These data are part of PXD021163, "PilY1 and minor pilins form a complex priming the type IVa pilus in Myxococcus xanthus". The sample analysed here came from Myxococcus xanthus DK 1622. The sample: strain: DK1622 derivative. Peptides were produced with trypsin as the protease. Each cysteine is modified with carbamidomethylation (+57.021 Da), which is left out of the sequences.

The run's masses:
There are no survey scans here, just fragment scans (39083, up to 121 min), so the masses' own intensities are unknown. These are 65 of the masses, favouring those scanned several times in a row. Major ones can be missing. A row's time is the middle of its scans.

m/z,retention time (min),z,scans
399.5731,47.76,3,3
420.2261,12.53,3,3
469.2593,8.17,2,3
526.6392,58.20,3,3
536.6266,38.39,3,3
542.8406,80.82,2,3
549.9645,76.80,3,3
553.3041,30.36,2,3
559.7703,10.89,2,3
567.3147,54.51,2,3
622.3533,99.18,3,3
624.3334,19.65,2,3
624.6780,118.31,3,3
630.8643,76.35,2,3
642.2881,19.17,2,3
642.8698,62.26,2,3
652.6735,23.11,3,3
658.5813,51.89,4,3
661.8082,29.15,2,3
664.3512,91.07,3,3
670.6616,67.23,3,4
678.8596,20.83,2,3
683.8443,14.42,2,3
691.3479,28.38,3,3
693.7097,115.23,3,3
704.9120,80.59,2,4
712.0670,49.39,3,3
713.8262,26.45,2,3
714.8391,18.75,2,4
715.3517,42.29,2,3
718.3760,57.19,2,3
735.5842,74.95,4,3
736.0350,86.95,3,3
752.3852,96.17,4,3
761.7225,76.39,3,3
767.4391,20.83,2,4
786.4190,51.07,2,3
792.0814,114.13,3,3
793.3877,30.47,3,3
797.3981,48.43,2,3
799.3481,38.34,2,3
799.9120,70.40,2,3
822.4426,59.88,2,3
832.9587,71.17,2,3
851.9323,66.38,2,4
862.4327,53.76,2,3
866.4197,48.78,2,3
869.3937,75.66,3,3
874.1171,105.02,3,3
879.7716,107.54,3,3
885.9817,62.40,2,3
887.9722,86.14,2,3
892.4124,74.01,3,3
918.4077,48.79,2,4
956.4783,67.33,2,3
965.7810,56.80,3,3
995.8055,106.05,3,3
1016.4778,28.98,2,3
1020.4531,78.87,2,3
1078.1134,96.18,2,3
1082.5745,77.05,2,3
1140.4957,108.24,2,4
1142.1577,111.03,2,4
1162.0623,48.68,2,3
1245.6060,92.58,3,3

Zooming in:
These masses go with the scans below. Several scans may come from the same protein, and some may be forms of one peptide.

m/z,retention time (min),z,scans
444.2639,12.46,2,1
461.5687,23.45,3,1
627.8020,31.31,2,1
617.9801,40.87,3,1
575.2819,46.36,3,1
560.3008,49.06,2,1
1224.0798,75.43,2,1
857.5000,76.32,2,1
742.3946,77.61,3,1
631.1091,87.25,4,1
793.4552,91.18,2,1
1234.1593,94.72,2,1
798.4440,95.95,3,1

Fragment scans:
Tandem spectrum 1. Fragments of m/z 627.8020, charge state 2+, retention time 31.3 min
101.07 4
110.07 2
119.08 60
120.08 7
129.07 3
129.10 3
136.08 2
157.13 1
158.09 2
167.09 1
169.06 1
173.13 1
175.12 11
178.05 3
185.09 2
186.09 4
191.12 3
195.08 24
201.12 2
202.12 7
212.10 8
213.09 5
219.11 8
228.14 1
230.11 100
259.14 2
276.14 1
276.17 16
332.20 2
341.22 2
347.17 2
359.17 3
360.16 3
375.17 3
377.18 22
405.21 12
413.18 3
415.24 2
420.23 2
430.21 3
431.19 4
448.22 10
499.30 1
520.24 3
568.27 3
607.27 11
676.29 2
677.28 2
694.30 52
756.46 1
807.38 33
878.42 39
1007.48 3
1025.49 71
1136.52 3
Match: TQFAISSDETR, probability 99%
Fragment assignments:
101.07 4 imm Q
110.07 2 ?
119.08 60 ?
120.08 7 imm F
129.07 3 ?
129.10 3 ?
136.08 2 ?
157.13 1 ?
158.09 2 y1-NH3
167.09 1 ?
169.06 1 ?
173.13 1 internal-IS-CO
175.12 11 y1
178.05 3 ?
185.09 2 ?
186.09 4 ?
191.12 3 internal-FA-CO
195.08 24 ?
201.12 2 internal-IS
202.12 7 a2
212.10 8 b2-H2O
213.09 5 b2-NH3
219.11 8 internal-FA
228.14 1 ?
230.11 100 b2
259.14 2 y2-NH3
276.14 1 ?
276.17 16 y2
332.20 2 internal-FAI
341.22 2 ?
347.17 2 internal-QFA
359.17 3 b3-H2O
360.16 3 b3-NH3
375.17 3 ?
377.18 22 b3
405.21 12 y3
413.18 3 ?
415.24 2 ?
420.23 2 a4
430.21 3 b4-H2O
431.19 4 b4-NH3
448.22 10 b4
499.30 1 ?
520.24 3 y4
568.27 3 y10-H2O++
607.27 11 y5
676.29 2 y6-H2O
677.28 2 ?
694.30 52 y6
756.46 1 ?
807.38 33 y7
878.42 39 y8
1007.48 3 y9-H2O
1025.49 71 y9
1136.52 3 y10-NH3

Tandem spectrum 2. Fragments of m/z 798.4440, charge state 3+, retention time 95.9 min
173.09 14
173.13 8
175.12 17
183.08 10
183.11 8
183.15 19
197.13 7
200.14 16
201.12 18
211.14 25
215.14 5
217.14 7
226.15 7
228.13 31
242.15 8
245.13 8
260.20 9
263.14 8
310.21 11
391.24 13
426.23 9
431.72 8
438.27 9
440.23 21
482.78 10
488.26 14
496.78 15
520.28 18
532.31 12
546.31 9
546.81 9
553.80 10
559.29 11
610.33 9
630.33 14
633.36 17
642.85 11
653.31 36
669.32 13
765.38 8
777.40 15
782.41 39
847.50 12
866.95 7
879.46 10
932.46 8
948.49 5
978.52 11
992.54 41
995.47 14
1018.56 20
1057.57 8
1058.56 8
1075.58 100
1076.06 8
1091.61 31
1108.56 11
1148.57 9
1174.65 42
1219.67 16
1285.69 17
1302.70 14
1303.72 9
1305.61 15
Match: LPKEENAPLVQVGGNTLLEMIK, probability 99%
Fragment assignments:
173.09 14 ?
173.13 8 ?
175.12 17 ?
183.08 10 ?
183.11 8 ?
183.15 19 a2
197.13 7 internal-TL-H2O
200.14 16 internal-VQ-CO
201.12 18 ?
211.14 25 b2
215.14 5 internal-TL
217.14 7 internal-MI-CO
226.15 7 internal-PK
228.13 31 internal-VQ
242.15 8 ?
245.13 8 internal-MI
260.20 9 y2
263.14 8 ?
310.21 11 internal-PLV
391.24 13 y3
426.23 9 ?
431.72 8 b8-NH3++
438.27 9 internal-PLVQ
440.23 21 b8++
482.78 10 ?
488.26 14 b9-NH3++
496.78 15 b9++
520.28 18 y4
532.31 12 ?
546.31 9 b10++
546.81 9 b10++ isotope
553.80 10 ?
559.29 11 ?
610.33 9 ?
630.33 14 ?
633.36 17 y5
642.85 11 y12-H2O++
653.31 36 ?
669.32 13 internal-PKEENA
765.38 8 b7-NH3
777.40 15 ?
782.41 39 b7
847.50 12 y7
866.95 7 ?
879.46 10 b8
932.46 8 ?
948.49 5 ?
978.52 11 ?
992.54 41 b9
995.47 14 ?
1018.56 20 y9
1057.57 8 y10-H2O
1058.56 8 y10-NH3
1075.58 100 y10
1076.06 8 ?
1091.61 31 b10
1108.56 11 ?
1148.57 9 ?
1174.65 42 y11
1219.67 16 b11
1285.69 17 y12-NH3
1302.70 14 y12
1303.72 9 ?
1305.61 15 ?

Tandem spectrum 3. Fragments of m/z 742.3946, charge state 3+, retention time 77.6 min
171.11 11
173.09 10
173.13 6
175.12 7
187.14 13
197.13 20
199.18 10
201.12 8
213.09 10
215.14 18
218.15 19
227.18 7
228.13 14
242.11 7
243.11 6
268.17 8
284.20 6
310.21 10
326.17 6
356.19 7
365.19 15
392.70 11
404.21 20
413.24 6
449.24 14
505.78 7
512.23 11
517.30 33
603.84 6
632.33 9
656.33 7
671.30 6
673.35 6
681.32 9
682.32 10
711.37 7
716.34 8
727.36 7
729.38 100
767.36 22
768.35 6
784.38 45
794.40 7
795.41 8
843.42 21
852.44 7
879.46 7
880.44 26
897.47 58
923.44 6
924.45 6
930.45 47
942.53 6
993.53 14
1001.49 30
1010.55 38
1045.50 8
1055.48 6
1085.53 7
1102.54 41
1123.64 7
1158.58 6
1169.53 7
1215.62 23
Match: IGLEENQLIITASNPDLGEAK, probability 99%
Fragment assignments:
171.11 11 b2
173.09 10 internal-TA
173.13 6 ?
175.12 7 ?
187.14 13 internal-IT-CO
197.13 20 internal-IT-H2O
199.18 10 internal-LI-CO
201.12 8 y2-NH3
213.09 10 internal-PD
215.14 18 internal-IT
218.15 19 y2
227.18 7 internal-LI
228.13 14 ?
242.11 7 ?
243.11 6 internal-NQ
268.17 8 ?
284.20 6 b3
310.21 10 ?
326.17 6 internal-PDL
356.19 7 internal-NQL
365.19 15 y7++
392.70 11 ?
404.21 20 y4
413.24 6 b4
449.24 14 ?
505.78 7 ?
512.23 11 internal-PDLGE
517.30 33 y5
603.84 6 ?
632.33 9 y6
656.33 7 b6
671.30 6 ?
673.35 6 ?
681.32 9 ?
682.32 10 ?
711.37 7 y7-H2O
716.34 8 ?
727.36 7 ?
729.38 100 y7
767.36 22 b7-NH3
768.35 6 ?
784.38 45 b7
794.40 7 ?
795.41 8 ?
843.42 21 y8
852.44 7 ?
879.46 7 b8-H2O
880.44 26 b8-NH3
897.47 58 b8
923.44 6 ?
924.45 6 ?
930.45 47 y9
942.53 6 ?
993.53 14 b9-NH3
1001.49 30 y10
1010.55 38 b9
1045.50 8 ?
1055.48 6 ?
1085.53 7 ?
1102.54 41 y11
1123.64 7 b10
1158.58 6 ?
1169.53 7 ?
1215.62 23 y12

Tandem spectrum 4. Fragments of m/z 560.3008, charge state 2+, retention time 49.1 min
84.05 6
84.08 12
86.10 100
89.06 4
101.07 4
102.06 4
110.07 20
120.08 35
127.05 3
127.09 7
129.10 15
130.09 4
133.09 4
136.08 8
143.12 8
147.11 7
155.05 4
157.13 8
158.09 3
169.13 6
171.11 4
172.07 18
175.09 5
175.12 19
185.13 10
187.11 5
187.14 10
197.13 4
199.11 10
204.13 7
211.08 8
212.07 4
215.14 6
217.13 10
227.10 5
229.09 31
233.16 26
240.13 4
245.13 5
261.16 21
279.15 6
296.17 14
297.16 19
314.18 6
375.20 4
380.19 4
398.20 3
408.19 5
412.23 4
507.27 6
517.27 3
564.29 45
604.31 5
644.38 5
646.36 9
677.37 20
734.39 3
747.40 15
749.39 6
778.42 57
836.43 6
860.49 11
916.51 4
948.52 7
Match: GNGITIGFNAR, probability 99%
Fragment assignments:
84.05 6 ?
84.08 12 ?
86.10 100 imm L/I
89.06 4 ?
101.07 4 ?
102.06 4 ?
110.07 20 ?
120.08 35 imm F
127.05 3 ?
127.09 7 ?
129.10 15 ?
130.09 4 ?
133.09 4 ?
136.08 8 ?
143.12 8 internal-GI-CO
147.11 7 ?
155.05 4 b2-NH3
157.13 8 ?
158.09 3 y1-NH3
169.13 6 ?
171.11 4 internal-GI
172.07 18 b2
175.09 5 ?
175.12 19 y1
185.13 10 ?
187.11 5 ?
187.14 10 internal-IT-CO
197.13 4 internal-IT-H2O
199.11 10 ?
204.13 7 ?
211.08 8 b3-H2O
212.07 4 b3-NH3
215.14 6 internal-IT
217.13 10 ?
227.10 5 ?
229.09 31 b3
233.16 26 ?
240.13 4 ?
245.13 5 ?
261.16 21 ?
279.15 6 ?
296.17 14 ?
297.16 19 ?
314.18 6 ?
375.20 4 ?
380.19 4 ?
398.20 3 ?
408.19 5 ?
412.23 4 ?
507.27 6 y4
517.27 3 ?
564.29 45 y5
604.31 5 ?
644.38 5 ?
646.36 9 ?
677.37 20 y6
734.39 3 ?
747.40 15 ?
749.39 6 ?
778.42 57 y7
836.43 6 ?
860.49 11 ?
916.51 4 ?
948.52 7 y9

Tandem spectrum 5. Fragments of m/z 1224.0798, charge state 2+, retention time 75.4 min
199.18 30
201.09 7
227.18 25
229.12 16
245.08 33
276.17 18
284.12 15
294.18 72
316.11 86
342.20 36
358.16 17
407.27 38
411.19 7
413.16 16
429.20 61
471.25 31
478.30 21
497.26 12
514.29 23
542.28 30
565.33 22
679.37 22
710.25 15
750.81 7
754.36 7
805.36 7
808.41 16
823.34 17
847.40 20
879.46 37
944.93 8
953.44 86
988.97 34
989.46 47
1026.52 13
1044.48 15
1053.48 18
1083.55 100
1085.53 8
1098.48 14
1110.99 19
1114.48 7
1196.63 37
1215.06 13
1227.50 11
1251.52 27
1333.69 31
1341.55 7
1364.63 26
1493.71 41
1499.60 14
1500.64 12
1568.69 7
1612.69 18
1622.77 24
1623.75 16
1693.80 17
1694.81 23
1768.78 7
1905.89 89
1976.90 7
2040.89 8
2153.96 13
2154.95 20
Match: LLDEAPDAECHLGFAENSALFK, probability 99%
Fragment assignments:
199.18 30 a2
201.09 7 internal-EA
227.18 25 b2
229.12 16 internal-LD
245.08 33 internal-DE
276.17 18 y2-H2O
284.12 15 internal-APD
294.18 72 y2
316.11 86 internal-DEA
342.20 36 b3
358.16 17 internal-LDE
407.27 38 y3
411.19 7 ?
413.16 16 internal-DEAP
429.20 61 internal-LDEA
471.25 31 b4
478.30 21 y4
497.26 12 ?
514.29 23 a5
542.28 30 b5
565.33 22 y5
679.37 22 y6
710.25 15 internal-PDAECH
750.81 7 ?
754.36 7 b7
805.36 7 ?
808.41 16 y7
823.34 17 ?
847.40 20 y15++
879.46 37 y8
944.93 8 y17-NH3++
953.44 86 y17++
988.97 34 y18++
989.46 47 ?
1026.52 13 y9
1044.48 15 y19-H2O++
1053.48 18 y19++
1083.55 100 y10
1085.53 8 ?
1098.48 14 ?
1110.99 19 y20++
1114.48 7 b10
1196.63 37 y11
1215.06 13 precursor-H2O++
1227.50 11 ?
1251.52 27 b11
1333.69 31 y12
1341.55 7 ?
1364.63 26 b12
1493.71 41 y13
1499.60 14 ?
1500.64 12 ?
1568.69 7 b14
1612.69 18 ?
1622.77 24 y14
1623.75 16 ?
1693.80 17 y15
1694.81 23 y15 isotope
1768.78 7 b16
1905.89 89 y17
1976.90 7 y18
2040.89 8 b19
2153.96 13 b20
2154.95 20 ?

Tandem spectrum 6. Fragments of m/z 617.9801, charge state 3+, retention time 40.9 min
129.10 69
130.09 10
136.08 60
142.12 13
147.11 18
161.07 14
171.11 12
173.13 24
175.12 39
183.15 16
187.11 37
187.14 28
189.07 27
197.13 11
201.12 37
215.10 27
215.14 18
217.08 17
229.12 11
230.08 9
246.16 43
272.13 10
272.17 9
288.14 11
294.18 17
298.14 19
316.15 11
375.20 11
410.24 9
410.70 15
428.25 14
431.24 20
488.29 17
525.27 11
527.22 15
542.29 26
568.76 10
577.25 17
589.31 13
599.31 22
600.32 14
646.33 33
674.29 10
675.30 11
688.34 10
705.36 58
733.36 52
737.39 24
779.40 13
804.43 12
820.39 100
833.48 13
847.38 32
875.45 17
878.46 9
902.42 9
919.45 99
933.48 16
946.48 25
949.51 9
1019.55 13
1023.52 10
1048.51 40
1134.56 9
Match: KLAN(+0.98)NYVDISSGSAHFK, probability 75%; or KLANN(+0.98)YVDISSGSAHFK, probability 20%
Fragment assignments under the best match:
129.10 69 y1-H2O
130.09 10 y1-NH3
136.08 60 imm Y
142.12 13 ?
147.11 18 y1
161.07 14 ?
171.11 12 ?
173.13 24 internal-IS-CO
175.12 39 ?
183.15 16 ?
187.11 37 internal-VD-CO
187.14 28 ?
189.07 27 ?
197.13 11 ?
201.12 37 internal-IS
215.10 27 internal-VD
215.14 18 ?
217.08 17 ?
229.12 11 internal-DI
230.08 9 internal-N(+0.98)N
246.16 43 ?
272.13 10 ?
272.17 9 ?
288.14 11 ?
294.18 17 y2
298.14 19 internal-DIS-H2O
316.15 11 internal-DIS
375.20 11 ?
410.24 9 b4-H2O
410.70 15 y8++
428.25 14 b4
431.24 20 y3
488.29 17 ?
525.27 11 b5-NH3
527.22 15 ?
542.29 26 b5
568.76 10 ?
577.25 17 ?
589.31 13 y5
599.31 22 ?
600.32 14 ?
646.33 33 y6
674.29 10 ?
675.30 11 ?
688.34 10 b6-NH3
705.36 58 b6
733.36 52 y7
737.39 24 ?
779.40 13 ?
804.43 12 b7
820.39 100 y8
833.48 13 ?
847.38 32 ?
875.45 17 ?
878.46 9 ?
902.42 9 b8-NH3
919.45 99 b8
933.48 16 y9
946.48 25 ?
949.51 9 ?
1019.55 13 ?
1023.52 10 ?
1048.51 40 y10
1134.56 9 ?

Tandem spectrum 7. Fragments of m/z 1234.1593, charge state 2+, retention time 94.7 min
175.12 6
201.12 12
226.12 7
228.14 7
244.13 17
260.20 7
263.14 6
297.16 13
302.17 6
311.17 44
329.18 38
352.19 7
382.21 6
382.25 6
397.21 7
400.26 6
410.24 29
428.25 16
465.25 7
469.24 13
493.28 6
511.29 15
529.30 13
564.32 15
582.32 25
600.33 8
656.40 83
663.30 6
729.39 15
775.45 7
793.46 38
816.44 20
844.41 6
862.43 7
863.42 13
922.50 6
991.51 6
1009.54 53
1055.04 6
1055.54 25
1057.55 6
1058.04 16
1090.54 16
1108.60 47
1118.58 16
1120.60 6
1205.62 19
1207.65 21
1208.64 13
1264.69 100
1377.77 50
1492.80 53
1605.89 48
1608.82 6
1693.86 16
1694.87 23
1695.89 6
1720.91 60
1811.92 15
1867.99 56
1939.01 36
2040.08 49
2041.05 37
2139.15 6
Match: GGITVTAFDLDIGVVSEHPAEVIK, probability 99%
Fragment assignments:
175.12 6 ?
201.12 12 internal-TV
226.12 7 ?
228.14 7 b3
244.13 17 ?
260.20 7 y2
263.14 6 ?
297.16 13 ?
302.17 6 internal-TVT
311.17 44 b4-H2O
329.18 38 b4
352.19 7 ?
382.21 6 ?
382.25 6 ?
397.21 7 internal-PAEV
400.26 6 a5
410.24 29 b5-H2O
428.25 16 b5
465.25 7 ?
469.24 13 ?
493.28 6 ?
511.29 15 b6-H2O
529.30 13 b6
564.32 15 ?
582.32 25 b7-H2O
600.33 8 b7
656.40 83 y6
663.30 6 ?
729.39 15 b8-H2O
775.45 7 y7-H2O
793.46 38 y7
816.44 20 ?
844.41 6 b9-H2O
862.43 7 b9
863.42 13 ?
922.50 6 y8
991.51 6 y9-H2O
1009.54 53 y9
1055.04 6 b21++
1055.54 25 ?
1057.55 6 ?
1058.04 16 ?
1090.54 16 b11
1108.60 47 y10
1118.58 16 ?
1120.60 6 y21++
1205.62 19 ?
1207.65 21 ?
1208.64 13 ?
1264.69 100 y12
1377.77 50 y13
1492.80 53 y14
1605.89 48 y15
1608.82 6 ?
1693.86 16 ?
1694.87 23 ?
1695.89 6 ?
1720.91 60 y16
1811.92 15 b18
1867.99 56 y17
1939.01 36 y18
2040.08 49 y19
2041.05 37 ?
2139.15 6 y20

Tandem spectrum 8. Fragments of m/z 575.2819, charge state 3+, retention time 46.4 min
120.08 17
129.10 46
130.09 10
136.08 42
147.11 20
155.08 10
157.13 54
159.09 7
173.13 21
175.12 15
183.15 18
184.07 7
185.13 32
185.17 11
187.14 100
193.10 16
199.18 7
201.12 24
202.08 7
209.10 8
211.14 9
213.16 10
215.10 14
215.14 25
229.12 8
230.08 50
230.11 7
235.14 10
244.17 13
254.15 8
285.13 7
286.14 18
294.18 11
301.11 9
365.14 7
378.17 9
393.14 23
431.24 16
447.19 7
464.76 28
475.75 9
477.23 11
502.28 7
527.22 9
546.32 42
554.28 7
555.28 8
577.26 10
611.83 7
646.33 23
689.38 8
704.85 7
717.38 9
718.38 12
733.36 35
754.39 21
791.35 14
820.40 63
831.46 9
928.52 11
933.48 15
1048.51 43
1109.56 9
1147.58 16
Match: LAN(+0.98)NYVDISSGSAHFK, probability 60%; or LANN(+0.98)YVDISSGSAHFK, probability 35%
Fragment assignments under the best match:
120.08 17 imm F
129.10 46 y1-H2O
130.09 10 y1-NH3
136.08 42 imm Y
147.11 20 y1
155.08 10 ?
157.13 54 a2
159.09 7 ?
173.13 21 ?
175.12 15 ?
183.15 18 ?
184.07 7 ?
185.13 32 b2
185.17 11 ?
187.14 100 ?
193.10 16 ?
199.18 7 ?
201.12 24 ?
202.08 7 ?
209.10 8 ?
211.14 9 ?
213.16 10 ?
215.10 14 ?
215.14 25 ?
229.12 8 ?
230.08 50 ?
230.11 7 ?
235.14 10 ?
244.17 13 ?
254.15 8 ?
285.13 7 ?
286.14 18 ?
294.18 11 y2
301.11 9 internal-AN(+0.98)N
365.14 7 ?
378.17 9 internal-YVD
393.14 23 internal-N(+0.98)NY
431.24 16 y3
447.19 7 ?
464.76 28 ?
475.75 9 ?
477.23 11 ?
502.28 7 y4
527.22 9 ?
546.32 42 ?
554.28 7 ?
555.28 8 ?
577.26 10 b5
611.83 7 ?
646.33 23 y6
689.38 8 ?
704.85 7 ?
717.38 9 ?
718.38 12 ?
733.36 35 y7
754.39 21 ?
791.35 14 b7
820.40 63 y8
831.46 9 ?
928.52 11 ?
933.48 15 y9
1048.51 43 y10
1109.56 9 ?
1147.58 16 y11

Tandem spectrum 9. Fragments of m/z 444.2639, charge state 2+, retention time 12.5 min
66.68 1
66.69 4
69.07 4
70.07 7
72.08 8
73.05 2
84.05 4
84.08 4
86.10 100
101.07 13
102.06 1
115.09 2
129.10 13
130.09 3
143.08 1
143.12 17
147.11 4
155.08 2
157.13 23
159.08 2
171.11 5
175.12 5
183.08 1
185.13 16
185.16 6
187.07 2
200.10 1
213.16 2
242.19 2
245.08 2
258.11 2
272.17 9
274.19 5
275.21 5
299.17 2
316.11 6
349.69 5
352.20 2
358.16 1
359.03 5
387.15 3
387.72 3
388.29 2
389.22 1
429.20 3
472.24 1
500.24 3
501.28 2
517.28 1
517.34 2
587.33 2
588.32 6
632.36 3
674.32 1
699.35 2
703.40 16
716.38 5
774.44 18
Match: IAADELKK, probability 99%
Fragment assignments:
66.68 1 ?
66.69 4 ?
69.07 4 ?
70.07 7 ?
72.08 8 ?
73.05 2 ?
84.05 4 imm E-H2O
84.08 4 imm K-NH3
86.10 100 imm L/I
101.07 13 ?
102.06 1 imm E
115.09 2 internal-AA-CO
129.10 13 y1-H2O
130.09 3 y1-NH3
143.08 1 internal-AA
143.12 17 ?
147.11 4 y1
155.08 2 ?
157.13 23 a2
159.08 2 internal-AD-CO
171.11 5 ?
175.12 5 ?
183.08 1 ?
185.13 16 b2
185.16 6 ?
187.07 2 internal-AD
200.10 1 ?
213.16 2 ?
242.19 2 internal-LK
245.08 2 internal-DE
258.11 2 internal-AAD
272.17 9 ?
274.19 5 ?
275.21 5 y2
299.17 2 ?
316.11 6 internal-ADE
349.69 5 ?
352.20 2 y6++
358.16 1 internal-DEL
359.03 5 ?
387.15 3 internal-AADE
387.72 3 y7++
388.29 2 y3
389.22 1 ?
429.20 3 internal-ADEL
472.24 1 a5
500.24 3 b5
501.28 2 ?
517.28 1 ?
517.34 2 y4
587.33 2 ?
588.32 6 ?
632.36 3 y5
674.32 1 ?
699.35 2 ?
703.40 16 y6
716.38 5 ?
774.44 18 y7

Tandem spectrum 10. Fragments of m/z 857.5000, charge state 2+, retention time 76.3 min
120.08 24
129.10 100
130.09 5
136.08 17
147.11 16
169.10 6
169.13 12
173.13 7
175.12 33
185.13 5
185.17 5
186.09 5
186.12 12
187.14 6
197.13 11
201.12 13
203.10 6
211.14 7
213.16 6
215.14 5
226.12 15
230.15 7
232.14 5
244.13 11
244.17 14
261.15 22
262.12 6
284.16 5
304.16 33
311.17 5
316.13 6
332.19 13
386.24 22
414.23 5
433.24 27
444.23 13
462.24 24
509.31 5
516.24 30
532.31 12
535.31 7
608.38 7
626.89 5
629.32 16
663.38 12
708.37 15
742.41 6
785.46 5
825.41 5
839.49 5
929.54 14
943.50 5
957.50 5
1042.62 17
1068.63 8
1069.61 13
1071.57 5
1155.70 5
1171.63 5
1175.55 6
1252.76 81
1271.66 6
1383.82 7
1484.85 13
Match: KTTMPILANVLVTANK, probability 99%
Fragment assignments:
120.08 24 ?
129.10 100 y1-H2O
130.09 5 y1-NH3
136.08 17 ?
147.11 16 y1
169.10 6 ?
169.13 12 ?
173.13 7 ?
175.12 33 ?
185.13 5 ?
185.17 5 ?
186.09 5 ?
186.12 12 ?
187.14 6 ?
197.13 11 ?
201.12 13 ?
203.10 6 ?
211.14 7 ?
213.16 6 ?
215.14 5 ?
226.12 15 ?
230.15 7 b2
232.14 5 ?
244.13 11 y2-NH3
244.17 14 ?
261.15 22 y2
262.12 6 ?
284.16 5 ?
304.16 33 ?
311.17 5 ?
316.13 6 ?
332.19 13 y3
386.24 22 ?
414.23 5 ?
433.24 27 y4
444.23 13 b4-H2O
462.24 24 b4
509.31 5 internal-PILAN
516.24 30 ?
532.31 12 y5
535.31 7 b10++
608.38 7 internal-PILANV
626.89 5 y12++
629.32 16 ?
663.38 12 ?
708.37 15 ?
742.41 6 ?
785.46 5 b7
825.41 5 ?
839.49 5 ?
929.54 14 y9
943.50 5 ?
957.50 5 ?
1042.62 17 y10
1068.63 8 ?
1069.61 13 b10
1071.57 5 ?
1155.70 5 y11
1171.63 5 ?
1175.55 6 ?
1252.76 81 y12
1271.66 6 ?
1383.82 7 ?
1484.85 13 y14

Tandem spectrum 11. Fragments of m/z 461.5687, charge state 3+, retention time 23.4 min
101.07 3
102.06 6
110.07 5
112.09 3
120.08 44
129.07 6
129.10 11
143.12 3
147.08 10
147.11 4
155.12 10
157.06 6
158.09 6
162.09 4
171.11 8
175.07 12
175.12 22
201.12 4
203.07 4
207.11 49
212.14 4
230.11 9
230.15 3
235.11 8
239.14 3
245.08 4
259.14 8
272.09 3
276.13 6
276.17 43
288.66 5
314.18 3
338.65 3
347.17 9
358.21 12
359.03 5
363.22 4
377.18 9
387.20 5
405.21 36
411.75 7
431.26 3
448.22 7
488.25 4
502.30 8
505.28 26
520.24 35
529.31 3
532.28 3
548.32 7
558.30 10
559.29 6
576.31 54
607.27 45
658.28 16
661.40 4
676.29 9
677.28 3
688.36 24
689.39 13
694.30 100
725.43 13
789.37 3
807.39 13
Compared with scan 1, the neutral mass is about 128.09 Da heavier. Recurring here: that scan's y1, y2, y3, y4, y5, y6 and y7. Shifted by that mass: scan 1's b2 to 358.21 (b3 here), b3 to 505.28 (b4 here), b4 to 576.31 (b5 here).
Match: KTQFAISSDETR, probability 99%
Fragment assignments:
101.07 3 imm Q
102.06 6 imm E
110.07 5 ?
112.09 3 imm R-NH3
120.08 44 imm F
129.07 6 ?
129.10 11 ?
143.12 3 ?
147.08 10 internal-SS-CO
147.11 4 ?
155.12 10 ?
157.06 6 internal-SS-H2O
158.09 6 y1-NH3
162.09 4 ?
171.11 8 ?
175.07 12 internal-SS
175.12 22 y1
201.12 4 internal-IS
203.07 4 internal-SD
207.11 49 ?
212.14 4 b2-H2O
230.11 9 internal-TQ
230.15 3 b2
235.11 8 ?
239.14 3 ?
245.08 4 internal-DE
259.14 8 y2-NH3
272.09 3 ?
276.13 6 internal-QF
276.17 43 y2
288.66 5 b5++
314.18 3 ?
338.65 3 y6-H2O++
347.17 9 internal-QFA
358.21 12 b3
359.03 5 ?
363.22 4 ?
377.18 9 internal-TQF
387.20 5 y3-H2O
405.21 36 y3
411.75 7 ?
431.26 3 ?
448.22 7 internal-TQFA
488.25 4 b4-NH3
502.30 8 ?
505.28 26 b4
520.24 35 y4
529.31 3 ?
532.28 3 ?
548.32 7 a5
558.30 10 b5-H2O
559.29 6 b5-NH3
576.31 54 b5
607.27 45 y5
658.28 16 ?
661.40 4 a6
676.29 9 y6-H2O
677.28 3 ?
688.36 24 ?
689.39 13 b6
694.30 100 y6
725.43 13 ?
789.37 3 y7-H2O
807.39 13 y7

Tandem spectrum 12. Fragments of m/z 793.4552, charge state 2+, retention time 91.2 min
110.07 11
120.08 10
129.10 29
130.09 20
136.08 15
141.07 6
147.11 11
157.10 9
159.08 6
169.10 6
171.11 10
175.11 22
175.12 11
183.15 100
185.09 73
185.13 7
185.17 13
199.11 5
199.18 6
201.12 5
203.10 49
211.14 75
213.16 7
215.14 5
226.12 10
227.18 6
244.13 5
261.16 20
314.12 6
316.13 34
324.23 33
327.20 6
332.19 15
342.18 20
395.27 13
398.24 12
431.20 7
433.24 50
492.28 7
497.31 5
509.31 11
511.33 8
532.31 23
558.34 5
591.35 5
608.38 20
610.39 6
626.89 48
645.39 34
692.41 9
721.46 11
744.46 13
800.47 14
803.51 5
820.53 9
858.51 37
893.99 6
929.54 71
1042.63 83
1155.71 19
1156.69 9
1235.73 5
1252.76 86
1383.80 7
Compared with scan 10, this peptide measures about 128.09 Da lighter. Shared peaks include scan 10's y3, y4, y5, y9, y10, y11, y12 and y12++.
Match: TTMPILANVLVTANK, probability 99%
Fragment assignments:
110.07 11 ?
120.08 10 ?
129.10 29 y1-H2O
130.09 20 y1-NH3
136.08 15 ?
141.07 6 ?
147.11 11 y1
157.10 9 ?
159.08 6 ?
169.10 6 ?
171.11 10 ?
175.11 22 a2
175.12 11 ?
183.15 100 internal-PI-CO
185.09 73 b2-H2O
185.13 7 internal-LA
185.17 13 internal-VL-CO
199.11 5 ?
199.18 6 internal-IL-CO
201.12 5 internal-VT
203.10 49 b2
211.14 75 internal-PI
213.16 7 internal-VL
215.14 5 ?
226.12 10 ?
227.18 6 internal-IL
244.13 5 y2-NH3
261.16 20 y2
314.12 6 ?
316.13 34 b3-H2O
324.23 33 internal-PIL
327.20 6 internal-NVL
332.19 15 y3
342.18 20 internal-MPI
395.27 13 internal-PILA
398.24 12 internal-LANV
431.20 7 b4
433.24 50 y4
492.28 7 ?
497.31 5 ?
509.31 11 internal-PILAN
511.33 8 ?
532.31 23 y5
558.34 5 ?
591.35 5 ?
608.38 20 internal-PILANV
610.39 6 ?
626.89 48 y12++
645.39 34 y6
692.41 9 y13++
721.46 11 ?
744.46 13 y7
800.47 14 ?
803.51 5 ?
820.53 9 ?
858.51 37 y8
893.99 6 ?
929.54 71 y9
1042.63 83 y10
1155.71 19 y11
1156.69 9 ?
1235.73 5 y12-NH3
1252.76 86 y12
1383.80 7 y13

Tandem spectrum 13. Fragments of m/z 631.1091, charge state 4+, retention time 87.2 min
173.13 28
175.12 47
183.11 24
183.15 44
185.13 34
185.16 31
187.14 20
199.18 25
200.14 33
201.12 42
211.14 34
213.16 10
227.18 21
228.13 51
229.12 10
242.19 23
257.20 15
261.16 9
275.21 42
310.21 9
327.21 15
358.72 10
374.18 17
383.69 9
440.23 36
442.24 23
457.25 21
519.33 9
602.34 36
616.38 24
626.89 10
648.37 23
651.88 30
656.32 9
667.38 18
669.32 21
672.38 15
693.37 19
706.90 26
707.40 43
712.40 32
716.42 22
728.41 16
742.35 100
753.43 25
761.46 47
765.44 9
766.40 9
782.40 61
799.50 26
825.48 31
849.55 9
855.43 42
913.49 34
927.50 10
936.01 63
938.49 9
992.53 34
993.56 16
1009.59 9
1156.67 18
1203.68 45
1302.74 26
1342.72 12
Compared with scan 2, this peptide measures about 128.10 Da heavier. Shared peaks include scan 2's b2, b7, b8++ and b9. Shifted by that mass: that scan's y3 to 519.33 (y4 here), y4 to 648.37 (y5 here), y5 to 761.46 (y6 here), y10 to 1203.68 (y11 here), y11 to 1302.74 (y12 here).
Match: LPKEENAPLVQVGGNTLLEMIKK, probability 90%
Fragment assignments:
173.13 28 ?
175.12 47 ?
183.11 24 ?
183.15 44 a2
185.13 34 ?
185.16 31 ?
187.14 20 ?
199.18 25 ?
200.14 33 ?
201.12 42 ?
211.14 34 b2
213.16 10 ?
227.18 21 ?
228.13 51 ?
229.12 10 ?
242.19 23 ?
257.20 15 y2-H2O
261.16 9 ?
275.21 42 y2
310.21 9 internal-PLV
327.21 15 ?
358.72 10 ?
374.18 17 ?
383.69 9 ?
440.23 36 b8++
442.24 23 ?
457.25 21 ?
519.33 9 y4
602.34 36 y11++
616.38 24 ?
626.89 10 ?
648.37 23 y5
651.88 30 y12++
656.32 9 ?
667.38 18 ?
669.32 21 internal-PKEENA
672.38 15 ?
693.37 19 b6-H2O
706.90 26 y13-H2O++
707.40 43 y13-NH3++
712.40 32 ?
716.42 22 ?
728.41 16 ?
742.35 100 ?
753.43 25 ?
761.46 47 y6
765.44 9 y14++
766.40 9 ?
782.40 61 b7
799.50 26 ?
825.48 31 ?
849.55 9 ?
855.43 42 ?
913.49 34 ?
927.50 10 ?
936.01 63 ?
938.49 9 ?
992.53 34 b9
993.56 16 ?
1009.59 9 ?
1156.67 18 ?
1203.68 45 y11
1302.74 26 y12
1342.72 12 ?

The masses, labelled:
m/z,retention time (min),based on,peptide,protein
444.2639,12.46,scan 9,IAADELKK,dnaN
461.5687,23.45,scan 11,KTQFAISSDETR,dnaN
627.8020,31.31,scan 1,TQFAISSDETR,dnaN
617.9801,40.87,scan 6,KLAN(+0.98)NYVDISSGSAHFK (site uncertain),dnaN
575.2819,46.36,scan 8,LAN(+0.98)NYVDISSGSAHFK (site uncertain),dnaN
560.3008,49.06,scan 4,GNGITIGFNAR,dnaN
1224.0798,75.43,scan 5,LLDEAPDAECHLGFAENSALFK,dnaN
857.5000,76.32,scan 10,KTTMPILANVLVTANK,dnaN
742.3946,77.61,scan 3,IGLEENQLIITASNPDLGEAK,dnaN
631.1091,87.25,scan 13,LPKEENAPLVQVGGNTLLEMIKK,dnaN
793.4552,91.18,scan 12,TTMPILANVLVTANK,dnaN
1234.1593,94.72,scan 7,GGITVTAFDLDIGVVSEHPAEVIK,dnaN
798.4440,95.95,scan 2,LPKEENAPLVQVGGNTLLEMIK,dnaN

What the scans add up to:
- Scans 1, 2, 3, 4, 5, 6, 7, 8, 9, 10, 11, 12 and 13: 13 peptides of Beta sliding clamp (dnaN, Q1DFQ6). These scans cover residues 5-12, 24-63, 90-106, 118-151, 207-228, 285-305 and 314-324 of its 368 residues.